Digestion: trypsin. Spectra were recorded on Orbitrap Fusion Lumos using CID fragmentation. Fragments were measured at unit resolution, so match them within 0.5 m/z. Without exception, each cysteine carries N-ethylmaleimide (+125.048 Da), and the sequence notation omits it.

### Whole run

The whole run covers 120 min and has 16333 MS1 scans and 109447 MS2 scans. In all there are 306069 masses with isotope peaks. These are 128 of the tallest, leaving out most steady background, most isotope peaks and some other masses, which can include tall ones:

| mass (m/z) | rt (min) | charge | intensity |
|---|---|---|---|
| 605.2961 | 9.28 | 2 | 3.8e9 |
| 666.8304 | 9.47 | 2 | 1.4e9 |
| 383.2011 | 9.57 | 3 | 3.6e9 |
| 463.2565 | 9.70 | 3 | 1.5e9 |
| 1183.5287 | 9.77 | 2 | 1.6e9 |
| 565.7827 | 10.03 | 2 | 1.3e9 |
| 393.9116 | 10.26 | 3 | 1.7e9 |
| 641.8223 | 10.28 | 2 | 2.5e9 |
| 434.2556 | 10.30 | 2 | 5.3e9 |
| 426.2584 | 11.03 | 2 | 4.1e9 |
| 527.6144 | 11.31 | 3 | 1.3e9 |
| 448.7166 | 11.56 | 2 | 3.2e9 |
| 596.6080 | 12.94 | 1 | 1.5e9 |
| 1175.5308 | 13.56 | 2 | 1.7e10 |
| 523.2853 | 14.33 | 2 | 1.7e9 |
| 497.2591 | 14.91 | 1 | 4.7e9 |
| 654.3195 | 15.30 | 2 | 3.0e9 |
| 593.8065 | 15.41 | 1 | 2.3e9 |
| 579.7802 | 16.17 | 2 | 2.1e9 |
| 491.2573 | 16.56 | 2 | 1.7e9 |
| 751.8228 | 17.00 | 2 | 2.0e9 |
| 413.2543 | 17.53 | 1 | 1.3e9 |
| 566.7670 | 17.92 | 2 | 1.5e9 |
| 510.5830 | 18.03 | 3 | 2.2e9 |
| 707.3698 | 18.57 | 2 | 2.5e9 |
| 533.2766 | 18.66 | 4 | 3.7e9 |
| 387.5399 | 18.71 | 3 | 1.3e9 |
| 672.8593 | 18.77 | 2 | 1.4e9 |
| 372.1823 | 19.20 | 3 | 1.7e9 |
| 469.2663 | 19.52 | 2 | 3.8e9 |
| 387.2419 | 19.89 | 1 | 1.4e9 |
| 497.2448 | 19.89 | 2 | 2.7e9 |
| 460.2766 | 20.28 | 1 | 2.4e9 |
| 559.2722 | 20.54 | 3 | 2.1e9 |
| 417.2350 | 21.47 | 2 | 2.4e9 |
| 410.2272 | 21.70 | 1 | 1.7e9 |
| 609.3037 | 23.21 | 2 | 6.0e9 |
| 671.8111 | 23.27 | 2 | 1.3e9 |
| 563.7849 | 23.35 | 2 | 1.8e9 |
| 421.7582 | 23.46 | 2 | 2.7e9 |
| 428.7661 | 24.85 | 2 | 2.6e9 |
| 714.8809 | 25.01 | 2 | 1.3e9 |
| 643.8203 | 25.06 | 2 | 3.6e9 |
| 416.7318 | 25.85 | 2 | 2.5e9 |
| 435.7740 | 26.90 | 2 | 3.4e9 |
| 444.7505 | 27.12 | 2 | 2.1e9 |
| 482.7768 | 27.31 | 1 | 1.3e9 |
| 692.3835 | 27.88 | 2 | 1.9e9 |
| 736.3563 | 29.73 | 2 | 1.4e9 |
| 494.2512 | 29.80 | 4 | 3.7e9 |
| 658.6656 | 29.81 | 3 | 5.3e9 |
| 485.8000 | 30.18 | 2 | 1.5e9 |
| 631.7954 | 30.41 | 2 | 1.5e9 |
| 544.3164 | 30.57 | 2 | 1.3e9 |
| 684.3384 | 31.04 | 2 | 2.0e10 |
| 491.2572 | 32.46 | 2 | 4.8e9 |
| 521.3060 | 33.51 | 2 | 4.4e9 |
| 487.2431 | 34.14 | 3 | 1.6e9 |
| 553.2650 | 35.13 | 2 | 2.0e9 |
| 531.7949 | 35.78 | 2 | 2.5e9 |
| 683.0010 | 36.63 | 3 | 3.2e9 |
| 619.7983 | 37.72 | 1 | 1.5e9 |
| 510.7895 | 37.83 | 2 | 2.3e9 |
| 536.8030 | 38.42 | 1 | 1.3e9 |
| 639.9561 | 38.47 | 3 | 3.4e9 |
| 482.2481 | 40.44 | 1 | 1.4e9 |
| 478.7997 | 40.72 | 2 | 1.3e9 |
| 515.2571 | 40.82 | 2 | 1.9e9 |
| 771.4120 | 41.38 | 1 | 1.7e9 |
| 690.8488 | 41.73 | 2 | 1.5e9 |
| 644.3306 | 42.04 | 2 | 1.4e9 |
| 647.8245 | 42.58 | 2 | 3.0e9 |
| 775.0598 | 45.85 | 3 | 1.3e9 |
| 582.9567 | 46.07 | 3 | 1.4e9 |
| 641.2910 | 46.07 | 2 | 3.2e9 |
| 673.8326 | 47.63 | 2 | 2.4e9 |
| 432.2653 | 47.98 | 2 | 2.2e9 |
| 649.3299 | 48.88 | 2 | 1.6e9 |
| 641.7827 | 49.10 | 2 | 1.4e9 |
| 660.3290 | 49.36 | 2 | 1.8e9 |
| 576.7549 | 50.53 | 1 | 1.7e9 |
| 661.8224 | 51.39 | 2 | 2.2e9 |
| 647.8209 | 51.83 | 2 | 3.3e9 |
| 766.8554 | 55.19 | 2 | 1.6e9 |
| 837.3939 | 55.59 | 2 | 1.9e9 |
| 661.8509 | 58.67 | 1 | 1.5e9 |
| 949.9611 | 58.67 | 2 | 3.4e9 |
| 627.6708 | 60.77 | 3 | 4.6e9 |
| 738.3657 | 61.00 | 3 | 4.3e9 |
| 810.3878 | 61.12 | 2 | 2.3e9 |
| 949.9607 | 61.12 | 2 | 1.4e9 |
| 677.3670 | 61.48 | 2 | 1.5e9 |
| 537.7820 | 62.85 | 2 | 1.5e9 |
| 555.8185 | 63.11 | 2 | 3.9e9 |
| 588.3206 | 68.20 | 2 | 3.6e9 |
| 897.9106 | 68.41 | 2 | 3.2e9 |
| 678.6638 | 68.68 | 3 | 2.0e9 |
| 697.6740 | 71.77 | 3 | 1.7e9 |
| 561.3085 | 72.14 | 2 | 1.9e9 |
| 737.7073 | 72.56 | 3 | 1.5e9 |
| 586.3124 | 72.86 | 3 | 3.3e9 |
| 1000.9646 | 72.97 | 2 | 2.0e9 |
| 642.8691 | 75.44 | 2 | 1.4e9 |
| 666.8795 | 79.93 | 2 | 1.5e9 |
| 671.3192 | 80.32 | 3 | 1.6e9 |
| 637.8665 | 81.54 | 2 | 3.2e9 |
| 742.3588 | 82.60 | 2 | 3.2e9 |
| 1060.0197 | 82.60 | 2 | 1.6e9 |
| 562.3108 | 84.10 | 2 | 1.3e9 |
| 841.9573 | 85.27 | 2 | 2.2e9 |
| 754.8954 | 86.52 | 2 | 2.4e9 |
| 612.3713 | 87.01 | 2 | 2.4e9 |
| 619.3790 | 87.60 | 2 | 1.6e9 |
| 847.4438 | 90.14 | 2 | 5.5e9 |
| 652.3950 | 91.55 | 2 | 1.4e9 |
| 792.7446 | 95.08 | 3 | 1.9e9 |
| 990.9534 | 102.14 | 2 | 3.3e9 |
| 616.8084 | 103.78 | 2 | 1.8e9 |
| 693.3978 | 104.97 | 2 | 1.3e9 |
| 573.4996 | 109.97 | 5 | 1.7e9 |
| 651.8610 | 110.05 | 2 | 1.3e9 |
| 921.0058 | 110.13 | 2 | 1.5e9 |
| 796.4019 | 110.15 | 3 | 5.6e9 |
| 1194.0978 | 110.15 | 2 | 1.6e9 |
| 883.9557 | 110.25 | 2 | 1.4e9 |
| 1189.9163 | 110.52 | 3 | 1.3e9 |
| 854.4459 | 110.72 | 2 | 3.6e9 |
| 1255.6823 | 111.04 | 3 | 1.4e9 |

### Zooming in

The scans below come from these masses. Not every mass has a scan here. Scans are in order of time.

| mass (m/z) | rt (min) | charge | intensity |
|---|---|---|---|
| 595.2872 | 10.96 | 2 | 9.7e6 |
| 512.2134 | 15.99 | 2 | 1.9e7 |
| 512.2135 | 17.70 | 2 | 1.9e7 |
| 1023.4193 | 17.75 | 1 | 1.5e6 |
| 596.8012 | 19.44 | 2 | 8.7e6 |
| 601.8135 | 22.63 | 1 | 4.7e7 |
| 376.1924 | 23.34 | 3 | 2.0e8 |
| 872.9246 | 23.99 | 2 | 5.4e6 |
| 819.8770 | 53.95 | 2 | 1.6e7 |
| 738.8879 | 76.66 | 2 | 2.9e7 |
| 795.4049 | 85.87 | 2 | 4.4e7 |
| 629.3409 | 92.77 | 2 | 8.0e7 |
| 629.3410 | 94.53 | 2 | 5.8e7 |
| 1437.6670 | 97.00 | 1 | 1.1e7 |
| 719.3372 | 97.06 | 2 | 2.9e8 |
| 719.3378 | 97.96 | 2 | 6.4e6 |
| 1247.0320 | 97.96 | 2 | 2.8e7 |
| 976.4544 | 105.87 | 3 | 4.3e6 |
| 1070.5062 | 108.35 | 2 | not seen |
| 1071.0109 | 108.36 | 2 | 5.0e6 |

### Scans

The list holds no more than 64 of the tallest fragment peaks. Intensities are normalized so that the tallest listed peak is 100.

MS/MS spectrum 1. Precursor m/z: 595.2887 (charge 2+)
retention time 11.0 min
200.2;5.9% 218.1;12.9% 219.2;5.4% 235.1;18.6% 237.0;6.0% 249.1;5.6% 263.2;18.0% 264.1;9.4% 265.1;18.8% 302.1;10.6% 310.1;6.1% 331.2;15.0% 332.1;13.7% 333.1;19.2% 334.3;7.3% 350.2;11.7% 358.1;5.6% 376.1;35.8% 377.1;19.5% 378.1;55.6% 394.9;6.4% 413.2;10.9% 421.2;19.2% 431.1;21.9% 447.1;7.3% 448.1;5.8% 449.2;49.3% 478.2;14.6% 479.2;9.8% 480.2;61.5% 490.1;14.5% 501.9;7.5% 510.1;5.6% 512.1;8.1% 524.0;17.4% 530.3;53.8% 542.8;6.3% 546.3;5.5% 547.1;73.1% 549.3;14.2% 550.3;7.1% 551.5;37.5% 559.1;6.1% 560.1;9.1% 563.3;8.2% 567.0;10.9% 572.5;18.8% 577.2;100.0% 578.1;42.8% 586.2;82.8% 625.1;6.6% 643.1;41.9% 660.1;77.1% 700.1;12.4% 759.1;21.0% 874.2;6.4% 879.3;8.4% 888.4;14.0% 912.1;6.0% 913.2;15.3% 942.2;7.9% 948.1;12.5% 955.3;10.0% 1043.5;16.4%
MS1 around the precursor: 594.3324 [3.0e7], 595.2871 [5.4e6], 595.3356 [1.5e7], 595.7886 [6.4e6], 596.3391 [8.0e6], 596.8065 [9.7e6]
Candidates, best first: {"DGEEVIGNQTK": "confident, 99%"}
Peak labels: b3+ 302.1 | y3-H2O+ 358.1 | y3+ 376.1 | b4+ 431.1 | y4+ 490.1 | b5-H2O+ 512.1 | b5+ 530.3 | y5+ 547.1 | p-H2O++ 586.2 | b6-H2O+ 625.1 | b6+ 643.1 | y6+ 660.1 | b7+ 700.1 | y7+ 759.1 | y8+ 888.4 | b9+ 942.2 | b10+ 1043.5

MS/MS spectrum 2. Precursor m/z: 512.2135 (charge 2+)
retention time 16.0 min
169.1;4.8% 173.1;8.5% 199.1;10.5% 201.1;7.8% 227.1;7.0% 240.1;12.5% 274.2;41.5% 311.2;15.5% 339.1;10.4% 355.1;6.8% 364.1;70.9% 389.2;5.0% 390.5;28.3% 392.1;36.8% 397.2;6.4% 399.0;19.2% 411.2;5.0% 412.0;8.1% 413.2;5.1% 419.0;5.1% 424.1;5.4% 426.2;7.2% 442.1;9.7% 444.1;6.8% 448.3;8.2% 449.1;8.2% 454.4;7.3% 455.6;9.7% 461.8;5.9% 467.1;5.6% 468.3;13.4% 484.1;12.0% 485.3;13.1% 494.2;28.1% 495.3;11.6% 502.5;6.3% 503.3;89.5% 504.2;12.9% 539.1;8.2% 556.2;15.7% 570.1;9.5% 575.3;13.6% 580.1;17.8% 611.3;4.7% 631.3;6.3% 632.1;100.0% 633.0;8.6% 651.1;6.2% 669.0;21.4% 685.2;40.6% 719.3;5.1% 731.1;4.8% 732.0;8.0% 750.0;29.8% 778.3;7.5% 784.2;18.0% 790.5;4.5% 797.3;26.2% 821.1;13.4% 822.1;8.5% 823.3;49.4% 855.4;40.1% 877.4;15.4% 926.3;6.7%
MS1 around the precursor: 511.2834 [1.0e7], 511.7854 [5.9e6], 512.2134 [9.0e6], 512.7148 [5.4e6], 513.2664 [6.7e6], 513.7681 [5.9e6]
Candidates, best first: {"CYGADDVR": "confident, 98%"}
Peak labels: a1+ 201.1 | y2+ 274.2 | a2+ 364.1 | y3+ 389.2 | b2+ 392.1 | b3+ 449.1 | p-H2O++ 503.3 | y4+ 504.2 | y5+ 575.3 | y7-NH3+ 778.3

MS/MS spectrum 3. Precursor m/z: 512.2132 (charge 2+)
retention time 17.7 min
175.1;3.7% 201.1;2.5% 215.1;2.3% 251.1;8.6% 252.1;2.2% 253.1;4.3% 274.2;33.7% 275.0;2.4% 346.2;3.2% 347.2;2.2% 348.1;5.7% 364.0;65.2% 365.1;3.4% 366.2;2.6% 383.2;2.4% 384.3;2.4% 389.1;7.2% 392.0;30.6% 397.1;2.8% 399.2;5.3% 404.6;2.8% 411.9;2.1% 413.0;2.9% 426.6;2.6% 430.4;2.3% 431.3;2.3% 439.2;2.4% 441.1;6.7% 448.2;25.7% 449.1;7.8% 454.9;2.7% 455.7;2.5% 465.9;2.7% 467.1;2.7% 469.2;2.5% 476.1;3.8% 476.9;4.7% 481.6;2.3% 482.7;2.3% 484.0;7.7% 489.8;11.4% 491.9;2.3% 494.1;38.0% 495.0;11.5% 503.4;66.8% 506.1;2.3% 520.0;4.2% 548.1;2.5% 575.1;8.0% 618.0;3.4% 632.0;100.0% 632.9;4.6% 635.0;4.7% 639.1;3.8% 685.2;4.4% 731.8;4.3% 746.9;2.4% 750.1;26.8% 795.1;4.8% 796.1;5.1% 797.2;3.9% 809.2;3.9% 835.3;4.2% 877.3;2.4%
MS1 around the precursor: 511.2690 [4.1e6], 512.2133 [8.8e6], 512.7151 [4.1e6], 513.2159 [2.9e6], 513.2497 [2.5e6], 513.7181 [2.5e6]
The same precursor as scan 2, but 2 min later. Shared peaks include scan 2's b2+, y2+, y3+ and y5+.
Candidates, best first: {"CYGADDVR": "confident, 99%"}
Peak labels: y1+ 175.1 | y2+ 274.2 | a2+ 364.0 | y3+ 389.1 | b2+ 392.0 | p-H2O++ 503.4 | b4+ 520.0 | y5+ 575.1 | y6+ 632.0 | y6+ M+1 632.9 | b5+ 635.0 | b6+ 750.1 | y7+ 795.1

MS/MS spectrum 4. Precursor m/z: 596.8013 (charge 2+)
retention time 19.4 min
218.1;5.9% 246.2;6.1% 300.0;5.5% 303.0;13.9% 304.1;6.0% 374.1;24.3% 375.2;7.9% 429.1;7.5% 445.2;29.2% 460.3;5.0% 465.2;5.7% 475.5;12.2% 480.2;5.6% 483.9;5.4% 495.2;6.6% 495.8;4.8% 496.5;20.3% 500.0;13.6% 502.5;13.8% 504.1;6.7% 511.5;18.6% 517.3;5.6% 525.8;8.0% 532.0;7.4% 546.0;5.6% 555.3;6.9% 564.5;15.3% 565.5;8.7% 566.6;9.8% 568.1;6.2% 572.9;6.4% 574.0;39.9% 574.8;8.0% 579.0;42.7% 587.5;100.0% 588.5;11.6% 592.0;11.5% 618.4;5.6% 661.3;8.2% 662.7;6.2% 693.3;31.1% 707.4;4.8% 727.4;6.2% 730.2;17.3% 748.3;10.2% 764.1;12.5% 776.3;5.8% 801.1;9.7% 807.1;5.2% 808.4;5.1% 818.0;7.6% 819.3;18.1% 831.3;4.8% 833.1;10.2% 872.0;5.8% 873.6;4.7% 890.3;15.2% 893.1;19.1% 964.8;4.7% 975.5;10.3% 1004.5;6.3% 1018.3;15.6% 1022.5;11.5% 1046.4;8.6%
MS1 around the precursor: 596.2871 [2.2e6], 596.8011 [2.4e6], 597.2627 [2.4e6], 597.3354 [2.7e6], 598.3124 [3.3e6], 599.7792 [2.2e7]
Candidates, best first: {"AVEEATFAAGAR": "confident, 99%"}
Peak labels: y2+ 246.2 | b3+ 300.0 | y3+ 303.0 | y4+ 374.1 | y4+ M+1 375.2 | b4+ 429.1 | y5+ 445.2 | b5+ 500.0 | y10++ 511.5 | p-H2O++ 587.5 | y6+ 592.0 | y7+ 693.3 | b7-H2O+ 730.2 | b7+ 748.3 | y8+ 764.1 | b8+ 819.3 | b9+ 890.3 | y9+ 893.1 | y10-H2O+ 1004.5 | b11+ 1018.3 | y10+ 1022.5

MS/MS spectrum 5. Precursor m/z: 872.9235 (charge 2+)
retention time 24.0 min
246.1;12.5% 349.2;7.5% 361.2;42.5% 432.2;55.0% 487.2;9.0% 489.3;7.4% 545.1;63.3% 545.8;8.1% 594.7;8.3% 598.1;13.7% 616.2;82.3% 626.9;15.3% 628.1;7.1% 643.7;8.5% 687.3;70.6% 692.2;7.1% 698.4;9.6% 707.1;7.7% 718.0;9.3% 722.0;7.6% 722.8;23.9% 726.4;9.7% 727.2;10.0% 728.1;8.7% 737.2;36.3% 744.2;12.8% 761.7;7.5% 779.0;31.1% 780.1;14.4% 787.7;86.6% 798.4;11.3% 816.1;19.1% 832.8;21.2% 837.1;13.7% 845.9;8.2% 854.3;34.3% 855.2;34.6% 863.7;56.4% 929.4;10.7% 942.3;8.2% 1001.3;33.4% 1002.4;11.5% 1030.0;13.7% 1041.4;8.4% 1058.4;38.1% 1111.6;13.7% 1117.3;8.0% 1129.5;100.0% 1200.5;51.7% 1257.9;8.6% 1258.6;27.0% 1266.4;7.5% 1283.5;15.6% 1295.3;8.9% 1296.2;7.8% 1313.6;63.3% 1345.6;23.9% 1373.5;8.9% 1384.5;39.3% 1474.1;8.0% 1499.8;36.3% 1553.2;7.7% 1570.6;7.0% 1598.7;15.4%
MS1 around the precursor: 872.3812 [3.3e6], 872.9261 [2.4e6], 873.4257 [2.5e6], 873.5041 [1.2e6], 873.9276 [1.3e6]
Candidates, best first: {"AVTQSEQQGEAALADAR": "confident, 99%"}
Peak labels: y2+ 246.1 | y3+ 361.2 | y4+ 432.2 | b5+ 487.2 | y5+ 545.1 | y6+ or b6+ 616.2 | y7+ 687.3 | b7-H2O+ 726.4 | b7-NH3+ 727.2 | y14++ 737.2 | b7+ 744.2 | y15++ 787.7 | y8-H2O+ 798.4 | b8-H2O+ 854.3 | p-H2O++ 863.7 | b9+ 929.4 | y10+ 1001.3 | y10+ M+1 1002.4 | b10-NH3+ 1041.4 | b10+ 1058.4 | b11-H2O+ or y11-H2O+ 1111.6 | y11+ 1129.5 | b12+ 1200.5 | y12+ 1258.6 | b13+ 1313.6 | y13+ 1345.6 | b14+ 1384.5 | b15+ 1499.8 | b16+ 1570.6

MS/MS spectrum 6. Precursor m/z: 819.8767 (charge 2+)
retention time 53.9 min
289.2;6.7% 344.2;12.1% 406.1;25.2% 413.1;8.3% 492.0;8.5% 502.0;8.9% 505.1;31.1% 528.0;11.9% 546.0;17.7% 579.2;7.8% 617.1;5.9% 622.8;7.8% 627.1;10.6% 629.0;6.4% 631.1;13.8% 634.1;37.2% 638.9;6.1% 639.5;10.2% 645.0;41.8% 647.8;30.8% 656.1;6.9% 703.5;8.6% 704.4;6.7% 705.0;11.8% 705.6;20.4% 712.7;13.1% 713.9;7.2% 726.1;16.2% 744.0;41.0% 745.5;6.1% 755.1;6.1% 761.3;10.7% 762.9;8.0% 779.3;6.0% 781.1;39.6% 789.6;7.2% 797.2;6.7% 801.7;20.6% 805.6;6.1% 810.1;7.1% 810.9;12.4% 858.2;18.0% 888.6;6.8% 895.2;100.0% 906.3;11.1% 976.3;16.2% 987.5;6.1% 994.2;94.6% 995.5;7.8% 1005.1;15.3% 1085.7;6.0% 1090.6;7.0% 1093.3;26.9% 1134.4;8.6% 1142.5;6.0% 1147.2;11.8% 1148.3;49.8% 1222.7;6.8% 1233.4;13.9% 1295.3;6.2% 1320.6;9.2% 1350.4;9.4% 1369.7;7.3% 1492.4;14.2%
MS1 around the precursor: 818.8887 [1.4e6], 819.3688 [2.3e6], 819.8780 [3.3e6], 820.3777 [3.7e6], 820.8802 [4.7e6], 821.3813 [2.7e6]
Candidates, best first: {"VDSDEVVNFEVSGDK": "confident, 99%"}
Peak labels: y4+ 406.1 | y5+ 505.1 | b5-H2O+ 528.0 | b5+ 546.0 | b6-H2O+ 627.1 | y6+ 634.1 | b6+ 645.0 | y13++ 712.7 | b7-H2O+ 726.1 | b7+ 744.0 | y14-H2O++ 761.3 | y7+ 781.1 | p-H2O++ 810.9 | b8+ 858.2 | y8+ 895.2 | y9-H2O+ 976.3 | y9+ 994.2 | b9+ 1005.1 | y10+ 1093.3 | b10+ 1134.4 | b11+ 1233.4 | b12+ 1320.6 | b14+ 1492.4

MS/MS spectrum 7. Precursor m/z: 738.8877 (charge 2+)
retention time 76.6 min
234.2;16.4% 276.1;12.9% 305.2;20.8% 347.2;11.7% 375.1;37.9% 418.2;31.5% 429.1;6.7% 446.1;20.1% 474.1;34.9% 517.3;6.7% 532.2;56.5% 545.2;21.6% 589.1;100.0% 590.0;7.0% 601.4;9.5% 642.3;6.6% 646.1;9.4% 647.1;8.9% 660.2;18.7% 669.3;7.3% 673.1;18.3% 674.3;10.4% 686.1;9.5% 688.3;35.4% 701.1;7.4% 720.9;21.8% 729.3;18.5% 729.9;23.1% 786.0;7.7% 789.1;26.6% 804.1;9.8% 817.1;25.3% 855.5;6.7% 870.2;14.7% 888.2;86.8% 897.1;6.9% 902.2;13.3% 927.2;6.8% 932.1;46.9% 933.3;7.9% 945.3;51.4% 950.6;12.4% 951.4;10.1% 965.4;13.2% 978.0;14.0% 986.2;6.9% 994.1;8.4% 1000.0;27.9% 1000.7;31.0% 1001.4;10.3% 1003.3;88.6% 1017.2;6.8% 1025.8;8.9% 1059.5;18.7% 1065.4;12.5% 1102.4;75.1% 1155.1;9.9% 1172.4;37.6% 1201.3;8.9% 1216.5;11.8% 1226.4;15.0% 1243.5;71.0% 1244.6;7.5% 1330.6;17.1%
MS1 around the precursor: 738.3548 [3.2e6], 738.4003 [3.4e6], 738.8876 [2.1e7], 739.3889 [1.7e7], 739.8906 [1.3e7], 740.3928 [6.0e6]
Candidates, best first: {"GFAVVADEVGNLASK": "confident, 99%"}
Peak labels: y2+ 234.2 | b3+ 276.1 | y3+ 305.2 | b4+ 375.1 | y4+ 418.2 | a5+ 446.1 | b5+ 474.1 | a6+ 517.3 | y5+ 532.2 | b6+ 545.2 | y6+ 589.1 | y6+ M+1 590.0 | y12++ 601.4 | b7-H2O+ 642.3 | b7+ 660.2 | y7+ 688.3 | p-H2O++ 729.9 | b9-H2O+ 870.2 | b9+ 888.2 | b10-H2O+ 927.2 | b10+ 945.3 | y10-NH3+ 986.2 | y10+ 1003.3 | b11+ 1059.5 | y11+ 1102.4 | b12+ 1172.4 | b13-NH3+ 1226.4 | b13+ 1243.5 | b13+ M+1 1244.6 | b14+ 1330.6

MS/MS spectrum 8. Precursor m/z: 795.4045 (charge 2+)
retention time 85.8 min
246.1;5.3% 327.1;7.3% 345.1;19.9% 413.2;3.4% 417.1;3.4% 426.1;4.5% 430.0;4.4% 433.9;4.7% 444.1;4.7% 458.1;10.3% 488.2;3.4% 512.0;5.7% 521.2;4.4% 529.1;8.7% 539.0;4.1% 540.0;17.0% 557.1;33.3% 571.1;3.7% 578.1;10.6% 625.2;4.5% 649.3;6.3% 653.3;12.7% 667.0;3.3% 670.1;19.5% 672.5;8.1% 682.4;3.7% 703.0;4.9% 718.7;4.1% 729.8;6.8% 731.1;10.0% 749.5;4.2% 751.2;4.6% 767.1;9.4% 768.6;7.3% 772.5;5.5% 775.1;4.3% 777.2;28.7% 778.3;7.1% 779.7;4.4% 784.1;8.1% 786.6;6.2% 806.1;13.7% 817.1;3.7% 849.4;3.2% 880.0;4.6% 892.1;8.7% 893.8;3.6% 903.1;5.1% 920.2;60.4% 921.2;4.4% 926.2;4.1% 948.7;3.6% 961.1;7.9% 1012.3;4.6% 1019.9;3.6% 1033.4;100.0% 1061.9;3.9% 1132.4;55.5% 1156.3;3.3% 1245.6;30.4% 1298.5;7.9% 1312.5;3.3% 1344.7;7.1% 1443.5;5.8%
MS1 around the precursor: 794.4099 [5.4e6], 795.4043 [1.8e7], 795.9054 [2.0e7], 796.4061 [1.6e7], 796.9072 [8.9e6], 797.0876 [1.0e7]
Candidates, best first: {"MNVLVINCGSSSLK": "confident, 99%"}
Peak labels: b2+ 246.1 | b3-H2O+ 327.1 | b3+ 345.1 | y4-NH3+ 417.1 | a4+ 430.0 | y4+ 433.9 | b4+ 458.1 | y5+ 521.2 | a5+ 529.1 | b5-H2O+ 539.0 | b5-NH3+ 540.0 | b5+ 557.1 | y6+ 578.1 | b6-NH3+ 653.3 | b6+ 670.1 | y12++ 672.5 | y13++ 729.8 | b7-NH3+ 767.1 | b7+ 784.1 | y7+ 806.1 | y8+ 920.2 | y8+ M+1 921.2 | b8+ 1012.3 | y9+ 1033.4 | y10+ 1132.4 | b10+ 1156.3 | y11+ 1245.6 | b12-H2O+ 1312.5 | y12+ 1344.7 | b13+ 1443.5

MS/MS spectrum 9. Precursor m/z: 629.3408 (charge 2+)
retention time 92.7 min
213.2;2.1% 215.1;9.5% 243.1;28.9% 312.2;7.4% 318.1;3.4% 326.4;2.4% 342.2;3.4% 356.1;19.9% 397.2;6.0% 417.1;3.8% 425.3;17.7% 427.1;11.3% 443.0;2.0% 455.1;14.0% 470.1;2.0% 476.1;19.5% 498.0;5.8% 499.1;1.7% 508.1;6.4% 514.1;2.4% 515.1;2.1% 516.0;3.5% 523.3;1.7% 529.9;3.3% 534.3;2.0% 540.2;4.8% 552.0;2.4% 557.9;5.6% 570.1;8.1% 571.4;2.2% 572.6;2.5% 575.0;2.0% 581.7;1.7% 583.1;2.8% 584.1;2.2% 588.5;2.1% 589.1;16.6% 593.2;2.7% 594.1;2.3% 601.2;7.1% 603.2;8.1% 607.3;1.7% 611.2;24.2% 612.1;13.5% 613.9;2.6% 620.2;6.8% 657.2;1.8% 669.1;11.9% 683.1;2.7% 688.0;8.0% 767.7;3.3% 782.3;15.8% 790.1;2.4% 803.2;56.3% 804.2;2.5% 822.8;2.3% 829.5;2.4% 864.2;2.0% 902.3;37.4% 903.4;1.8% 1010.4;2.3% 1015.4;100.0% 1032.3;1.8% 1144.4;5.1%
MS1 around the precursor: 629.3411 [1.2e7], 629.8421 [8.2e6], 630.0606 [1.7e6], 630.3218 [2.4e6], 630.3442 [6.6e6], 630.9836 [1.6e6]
Candidates, best first: {"IELVDVICTK": "confident, 99%"}
Peak labels: a2+ 215.1 | b2+ 243.1 | b3+ 356.1 | a4+ 427.1 | b4+ 455.1 | y3+ 476.1 | y8++ 508.1 | b5-H2O+ 552.0 | b5+ 570.1 | y9++ 572.6 | y4+ 589.1 | p-H2O++ 620.2 | b6+ 669.1 | y5+ 688.0 | b7+ 782.3 | y6+ 803.2 | y6+ M+1 804.2 | y7+ 902.3 | y7+ M+1 903.4 | b8+ 1010.4 | y8+ 1015.4 | y9+ 1144.4

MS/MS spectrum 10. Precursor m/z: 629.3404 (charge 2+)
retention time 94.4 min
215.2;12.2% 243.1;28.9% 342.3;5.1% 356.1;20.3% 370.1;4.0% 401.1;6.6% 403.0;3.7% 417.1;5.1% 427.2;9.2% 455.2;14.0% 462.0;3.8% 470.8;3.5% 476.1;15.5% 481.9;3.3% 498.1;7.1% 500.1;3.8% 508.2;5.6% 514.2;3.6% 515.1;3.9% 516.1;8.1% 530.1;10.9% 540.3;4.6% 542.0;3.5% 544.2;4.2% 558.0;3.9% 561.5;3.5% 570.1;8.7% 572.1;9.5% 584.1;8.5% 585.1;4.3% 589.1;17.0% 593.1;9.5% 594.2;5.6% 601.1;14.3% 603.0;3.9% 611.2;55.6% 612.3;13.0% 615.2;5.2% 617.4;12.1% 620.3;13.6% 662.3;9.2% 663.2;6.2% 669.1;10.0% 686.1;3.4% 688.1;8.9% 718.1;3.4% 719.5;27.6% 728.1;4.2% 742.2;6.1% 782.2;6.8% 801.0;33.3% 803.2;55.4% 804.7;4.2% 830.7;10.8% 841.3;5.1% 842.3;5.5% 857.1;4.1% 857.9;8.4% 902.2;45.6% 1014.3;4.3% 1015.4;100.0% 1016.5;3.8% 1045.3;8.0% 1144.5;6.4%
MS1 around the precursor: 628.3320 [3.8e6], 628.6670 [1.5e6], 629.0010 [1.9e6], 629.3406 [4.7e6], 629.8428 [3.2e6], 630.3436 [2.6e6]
Same precursor as scan 9, but 2 min later. The peaks in common include that scan's y3+, y4+, y5+, y6+, y7+, y8+, y8++ and y9+.
Candidates, best first: {"IELVDVICTK": "confident, 99%"}
Peak labels: b2+ 243.1 | b3+ 356.1 | a4+ 427.2 | b4+ 455.2 | y3+ 476.1 | y8++ 508.2 | b5+ 570.1 | y4-NH3+ 572.1 | y4+ 589.1 | p-H2O++ 620.3 | b6+ 669.1 | y5+ 688.1 | b7+ 782.2 | y6+ 803.2 | y7+ 902.2 | y8+ 1015.4 | y8+ M+1 1016.5 | y9+ 1144.5

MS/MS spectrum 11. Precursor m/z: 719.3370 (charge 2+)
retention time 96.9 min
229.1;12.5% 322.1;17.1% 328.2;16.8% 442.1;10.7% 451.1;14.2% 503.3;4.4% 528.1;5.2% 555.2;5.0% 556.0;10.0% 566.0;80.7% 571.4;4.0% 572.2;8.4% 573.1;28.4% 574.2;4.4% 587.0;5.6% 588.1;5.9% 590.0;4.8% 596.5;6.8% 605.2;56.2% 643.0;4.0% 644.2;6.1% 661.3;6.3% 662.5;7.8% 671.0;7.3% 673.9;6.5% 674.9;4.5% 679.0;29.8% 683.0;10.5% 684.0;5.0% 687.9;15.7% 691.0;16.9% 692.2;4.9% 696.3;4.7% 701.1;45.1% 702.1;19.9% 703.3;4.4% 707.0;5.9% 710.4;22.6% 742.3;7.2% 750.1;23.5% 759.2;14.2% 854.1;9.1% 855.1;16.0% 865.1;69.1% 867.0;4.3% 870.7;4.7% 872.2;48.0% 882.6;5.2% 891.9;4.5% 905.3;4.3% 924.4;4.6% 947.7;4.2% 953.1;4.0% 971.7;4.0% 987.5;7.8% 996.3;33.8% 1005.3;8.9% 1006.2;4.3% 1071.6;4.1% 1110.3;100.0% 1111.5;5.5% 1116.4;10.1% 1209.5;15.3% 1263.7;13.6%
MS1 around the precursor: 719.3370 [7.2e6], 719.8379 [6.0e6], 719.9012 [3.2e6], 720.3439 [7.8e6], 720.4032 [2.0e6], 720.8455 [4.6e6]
Candidates, best first: {"DLVNMDAIDEFR": "confident, 99%"}
Peak labels: b2+ 229.1 | y2+ 322.1 | b3+ 328.2 | b4+ 442.1 | y3+ 451.1 | b5-H2O+ 555.2 | b5-NH3+ 556.0 | y4+ 566.0 | b5+ 573.1 | b5+ M+1 574.2 | y10++ 605.2 | y5-H2O+ 661.3 | b6-NH3+ 671.0 | y5+ 679.0 | b6+ 687.9 | p-H2O++ 710.4 | y6+ 750.1 | b7+ 759.2 | b8-NH3+ 855.1 | y7+ 865.1 | b8+ 872.2 | b9+ 987.5 | y8+ 996.3 | y9+ 1110.3 | b10+ 1116.4 | y10+ 1209.5

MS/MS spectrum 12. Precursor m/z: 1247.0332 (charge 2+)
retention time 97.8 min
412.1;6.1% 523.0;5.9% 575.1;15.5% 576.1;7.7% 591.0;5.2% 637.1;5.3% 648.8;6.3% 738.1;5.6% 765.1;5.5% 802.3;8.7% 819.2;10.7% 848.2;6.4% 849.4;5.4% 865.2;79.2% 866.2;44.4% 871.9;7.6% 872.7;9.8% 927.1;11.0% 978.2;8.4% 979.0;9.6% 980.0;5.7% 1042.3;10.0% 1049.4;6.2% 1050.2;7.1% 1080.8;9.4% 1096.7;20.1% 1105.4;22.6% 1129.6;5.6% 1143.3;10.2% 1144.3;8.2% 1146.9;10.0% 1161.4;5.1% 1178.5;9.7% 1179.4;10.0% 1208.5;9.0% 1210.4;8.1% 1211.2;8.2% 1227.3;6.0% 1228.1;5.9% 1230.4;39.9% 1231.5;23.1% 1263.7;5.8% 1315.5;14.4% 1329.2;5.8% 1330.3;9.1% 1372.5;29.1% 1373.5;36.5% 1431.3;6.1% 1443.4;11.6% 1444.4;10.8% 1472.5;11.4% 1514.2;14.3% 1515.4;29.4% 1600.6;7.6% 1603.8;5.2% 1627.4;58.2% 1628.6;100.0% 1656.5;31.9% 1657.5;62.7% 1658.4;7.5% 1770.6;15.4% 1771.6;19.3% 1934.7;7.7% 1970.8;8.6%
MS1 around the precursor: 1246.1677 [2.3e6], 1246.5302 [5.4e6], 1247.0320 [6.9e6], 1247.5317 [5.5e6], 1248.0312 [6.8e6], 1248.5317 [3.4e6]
Candidates, best first: {"SIMINYN(deam)PETVSTDYDMCDR": "doubtful, 30%", "SIMINYNPETVSTDYDMCDR isolated at M+1": "doubtful, 30%", "SIMIN(deam)YNPETVSTDYDMCDR": "doubtful, 10%", "TIMVNYNPETVSTDYDMCDR isolated at M+1": "doubtful, 5%"}
Peak labels, taking the likeliest candidate: b7-H2O+ 819.2 | y6+ 927.1 | y7+ 1042.3 | y8+ 1143.3 | y8+ M+1 1144.3 | y18++ 1146.9 | y9+ 1230.4 | y9+ M+1 1231.5 | b11+ 1263.7 | y13+ 1656.5 | y14+ 1771.6 | y15+ 1934.7

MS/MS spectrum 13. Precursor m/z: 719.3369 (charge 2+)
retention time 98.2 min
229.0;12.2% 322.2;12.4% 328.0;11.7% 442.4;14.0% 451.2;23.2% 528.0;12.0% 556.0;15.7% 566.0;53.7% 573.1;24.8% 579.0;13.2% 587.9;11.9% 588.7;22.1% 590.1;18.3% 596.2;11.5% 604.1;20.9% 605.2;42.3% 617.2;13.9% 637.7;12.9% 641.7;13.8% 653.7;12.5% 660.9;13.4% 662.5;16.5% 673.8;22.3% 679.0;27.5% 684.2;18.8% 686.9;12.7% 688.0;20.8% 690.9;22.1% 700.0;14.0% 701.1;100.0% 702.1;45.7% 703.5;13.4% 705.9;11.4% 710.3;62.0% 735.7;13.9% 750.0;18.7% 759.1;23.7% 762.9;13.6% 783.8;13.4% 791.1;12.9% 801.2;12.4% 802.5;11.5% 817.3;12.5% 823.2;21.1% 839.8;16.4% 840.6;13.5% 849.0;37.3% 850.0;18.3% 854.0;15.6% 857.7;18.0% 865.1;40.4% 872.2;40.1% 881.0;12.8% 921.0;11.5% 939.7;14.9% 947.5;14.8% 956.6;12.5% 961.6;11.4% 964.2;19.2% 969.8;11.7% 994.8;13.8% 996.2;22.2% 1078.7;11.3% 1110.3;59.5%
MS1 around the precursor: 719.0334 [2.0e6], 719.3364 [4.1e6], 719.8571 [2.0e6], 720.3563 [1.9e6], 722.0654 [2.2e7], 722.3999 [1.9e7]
The same precursor as scan 11. Recurring here: that scan's b7+, b8+, y4+, y5+, y7+, y8+, y9+ and y10++.
Candidates, best first: {"DLVNMDAIDEFR": "confident, 99%"}
Peak labels: b2+ 229.0 | b3+ 328.0 | b5-NH3+ 556.0 | y4+ 566.0 | b5+ 573.1 | y10++ 605.2 | y5+ 679.0 | b6+ 688.0 | p-H2O++ 710.3 | b7+ 759.1 | y7+ 865.1 | b8+ 872.2 | y8+ 996.2 | y9+ 1110.3

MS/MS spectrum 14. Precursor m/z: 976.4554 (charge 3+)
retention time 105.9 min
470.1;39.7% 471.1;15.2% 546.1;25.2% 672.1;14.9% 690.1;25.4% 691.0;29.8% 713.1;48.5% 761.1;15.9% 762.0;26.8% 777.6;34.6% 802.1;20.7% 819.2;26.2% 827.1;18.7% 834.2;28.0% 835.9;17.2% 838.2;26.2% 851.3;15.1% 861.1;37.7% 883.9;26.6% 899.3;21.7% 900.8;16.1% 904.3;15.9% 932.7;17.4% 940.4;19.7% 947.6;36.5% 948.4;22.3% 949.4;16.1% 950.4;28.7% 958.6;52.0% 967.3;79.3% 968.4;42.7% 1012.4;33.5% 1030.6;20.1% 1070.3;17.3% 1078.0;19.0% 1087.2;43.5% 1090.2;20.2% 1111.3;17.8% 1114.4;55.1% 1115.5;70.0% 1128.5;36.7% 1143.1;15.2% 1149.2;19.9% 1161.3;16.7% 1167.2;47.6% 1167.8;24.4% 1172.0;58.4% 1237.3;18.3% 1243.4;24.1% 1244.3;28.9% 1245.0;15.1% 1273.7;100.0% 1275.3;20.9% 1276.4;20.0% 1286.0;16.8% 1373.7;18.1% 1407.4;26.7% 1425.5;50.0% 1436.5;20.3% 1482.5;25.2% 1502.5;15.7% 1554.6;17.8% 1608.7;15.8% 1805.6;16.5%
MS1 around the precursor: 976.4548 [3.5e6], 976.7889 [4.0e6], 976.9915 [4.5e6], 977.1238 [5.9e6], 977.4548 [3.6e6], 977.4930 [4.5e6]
Candidates, best first: {"LPENMSTMEGALVEPAAVGMHAAMEGGAR": "confident, 99%"}
Peak labels: b6+ 672.1 | y7+ 691.0 | y15++ 713.1 | y8+ 762.0 | y16++ 777.6 | b16++ 835.9 | y18++ 883.9 | y9+ 899.3 | b8+ 904.3 | b19-H2O++ 940.4 | y20++ 947.6 | y21++ 1012.4 | y22++ 1078.0 | y11+ 1087.2 | b10+ 1090.2 | y23++ 1128.5 | b11-H2O+ 1143.1 | b11+ 1161.3 | y24++ 1172.0 | y25++ 1237.3 | y28++ or y15-H2O+ 1407.4 | y15+ 1425.5 | b14+ 1502.5 | y16+ 1554.6

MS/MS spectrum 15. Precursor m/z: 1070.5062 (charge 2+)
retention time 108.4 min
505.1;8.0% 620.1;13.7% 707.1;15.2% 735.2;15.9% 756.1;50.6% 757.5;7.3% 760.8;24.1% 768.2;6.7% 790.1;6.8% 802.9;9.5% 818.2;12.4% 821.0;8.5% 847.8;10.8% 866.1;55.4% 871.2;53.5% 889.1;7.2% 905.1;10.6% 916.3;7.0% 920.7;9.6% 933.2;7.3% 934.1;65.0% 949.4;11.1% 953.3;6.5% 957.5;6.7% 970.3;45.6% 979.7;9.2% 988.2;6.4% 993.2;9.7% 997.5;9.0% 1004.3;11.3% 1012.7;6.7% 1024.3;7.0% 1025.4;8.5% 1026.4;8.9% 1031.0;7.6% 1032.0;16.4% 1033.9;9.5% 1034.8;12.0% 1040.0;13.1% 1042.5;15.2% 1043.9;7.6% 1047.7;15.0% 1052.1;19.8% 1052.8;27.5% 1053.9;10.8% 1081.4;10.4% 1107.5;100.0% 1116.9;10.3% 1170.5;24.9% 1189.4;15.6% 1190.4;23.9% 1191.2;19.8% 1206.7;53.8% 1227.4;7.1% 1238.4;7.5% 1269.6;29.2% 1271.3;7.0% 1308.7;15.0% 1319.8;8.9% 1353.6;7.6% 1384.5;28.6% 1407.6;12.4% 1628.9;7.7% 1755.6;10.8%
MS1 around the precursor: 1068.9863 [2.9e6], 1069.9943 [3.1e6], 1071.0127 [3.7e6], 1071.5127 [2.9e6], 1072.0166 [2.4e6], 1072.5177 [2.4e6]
Candidates, best first: {"CFEDSNIVHVDGSINPLR": "confident, 99%"}
Peak labels: b3+ 505.1 | b4+ 620.1 | b5+ 707.1 | y7+ 756.1 | y14++ 760.8 | y15++ 818.2 | b6+ 821.0 | y8+ 871.2 | b7-H2O+ 916.3 | b7+ 934.1 | y9-NH3+ 953.3 | y9+ 970.3 | y10+ 1107.5 | b9+ 1170.5 | y11-NH3+ 1189.4 | y11+ 1206.7 | b10+ 1269.6 | y12+ 1319.8 | b11+ 1384.5 | b15+ 1755.6

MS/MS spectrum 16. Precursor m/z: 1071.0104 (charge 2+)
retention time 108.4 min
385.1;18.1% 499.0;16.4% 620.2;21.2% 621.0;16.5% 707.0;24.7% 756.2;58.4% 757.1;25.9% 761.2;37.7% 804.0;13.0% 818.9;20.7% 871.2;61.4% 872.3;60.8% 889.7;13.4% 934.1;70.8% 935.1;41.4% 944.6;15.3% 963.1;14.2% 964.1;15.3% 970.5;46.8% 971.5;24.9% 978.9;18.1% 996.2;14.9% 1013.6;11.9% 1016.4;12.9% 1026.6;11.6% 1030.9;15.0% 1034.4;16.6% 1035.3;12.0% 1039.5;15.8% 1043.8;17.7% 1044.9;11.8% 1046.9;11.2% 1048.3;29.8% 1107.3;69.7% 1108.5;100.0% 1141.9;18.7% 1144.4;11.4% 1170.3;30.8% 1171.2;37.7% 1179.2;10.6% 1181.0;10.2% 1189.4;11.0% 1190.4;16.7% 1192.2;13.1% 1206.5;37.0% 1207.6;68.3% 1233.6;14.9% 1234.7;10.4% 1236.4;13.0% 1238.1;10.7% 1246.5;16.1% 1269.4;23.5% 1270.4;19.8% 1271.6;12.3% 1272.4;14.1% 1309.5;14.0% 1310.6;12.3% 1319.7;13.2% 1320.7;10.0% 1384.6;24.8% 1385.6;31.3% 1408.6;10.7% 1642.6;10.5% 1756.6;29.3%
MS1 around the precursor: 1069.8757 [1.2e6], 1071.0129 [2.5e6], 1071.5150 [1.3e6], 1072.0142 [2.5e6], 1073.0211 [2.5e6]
Against scan 15, this peptide measures about 1.01 Da heavier. The peaks in common include that scan's b5+, y7+, y8+, y9+, y10+, y11+, y12+ and y14++.
Candidates, best first: {"CFEDSN(deam)IVHVDGSINPLR": "leaning, 70%", "CFEDSNIVHVDGSINPLR isolated at M+1": "doubtful, 20%"}
Deamidation and a 13C precursor both add about 1 Da.
Peak labels, taking the likeliest candidate: y3+ 385.1 | y4+ 499.0 | b4+ 620.2 | b5+ 707.0 | y7+ 756.2 | y7+ M+1 757.1 | y14++ 761.2 | b6-H2O+ 804.0 | y15++ 818.9 | y8+ 871.2 | y9+ 970.5 | y9+ M+1 971.5 | b8-H2O+ 1016.4 | b8+ 1034.4 | b8+ M+1 1035.3 | y10+ 1107.3 | b9+ 1171.2 | y11-NH3+ 1189.4 | y11+ 1206.5 | y12+ 1319.7 | y12+ M+1 1320.7 | b11+ 1385.6 | b14+ 1642.6 | b15+ 1756.6

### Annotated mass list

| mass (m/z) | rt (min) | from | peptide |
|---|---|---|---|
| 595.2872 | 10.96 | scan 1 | DGEEVIGNQTK |
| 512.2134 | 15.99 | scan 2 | CYGADDVR |
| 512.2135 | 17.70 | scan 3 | CYGADDVR |
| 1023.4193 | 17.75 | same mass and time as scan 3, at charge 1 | CYGADDVR |
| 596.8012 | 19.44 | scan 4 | AVEEATFAAGAR |
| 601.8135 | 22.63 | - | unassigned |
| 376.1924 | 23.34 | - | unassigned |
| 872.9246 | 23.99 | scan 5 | AVTQSEQQGEAALADAR |
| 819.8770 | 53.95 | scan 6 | VDSDEVVNFEVSGDK |
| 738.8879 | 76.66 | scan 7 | GFAVVADEVGNLASK |
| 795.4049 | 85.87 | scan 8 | MNVLVINCGSSSLK |
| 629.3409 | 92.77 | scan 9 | IELVDVICTK |
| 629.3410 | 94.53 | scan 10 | IELVDVICTK |
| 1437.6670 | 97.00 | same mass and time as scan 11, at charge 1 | DLVNMDAIDEFR |
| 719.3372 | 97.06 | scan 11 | DLVNMDAIDEFR |
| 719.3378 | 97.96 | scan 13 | DLVNMDAIDEFR |
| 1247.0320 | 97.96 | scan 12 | SIMINYN(deam)PETVSTDYDMCDR (only a guess) |
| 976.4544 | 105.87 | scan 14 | LPENMSTMEGALVEPAAVGMHAAMEGGAR |
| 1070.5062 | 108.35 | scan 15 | CFEDSNIVHVDGSINPLR |
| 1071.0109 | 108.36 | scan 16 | CFEDSN(deam)IVHVDGSINPLR (uncertain) |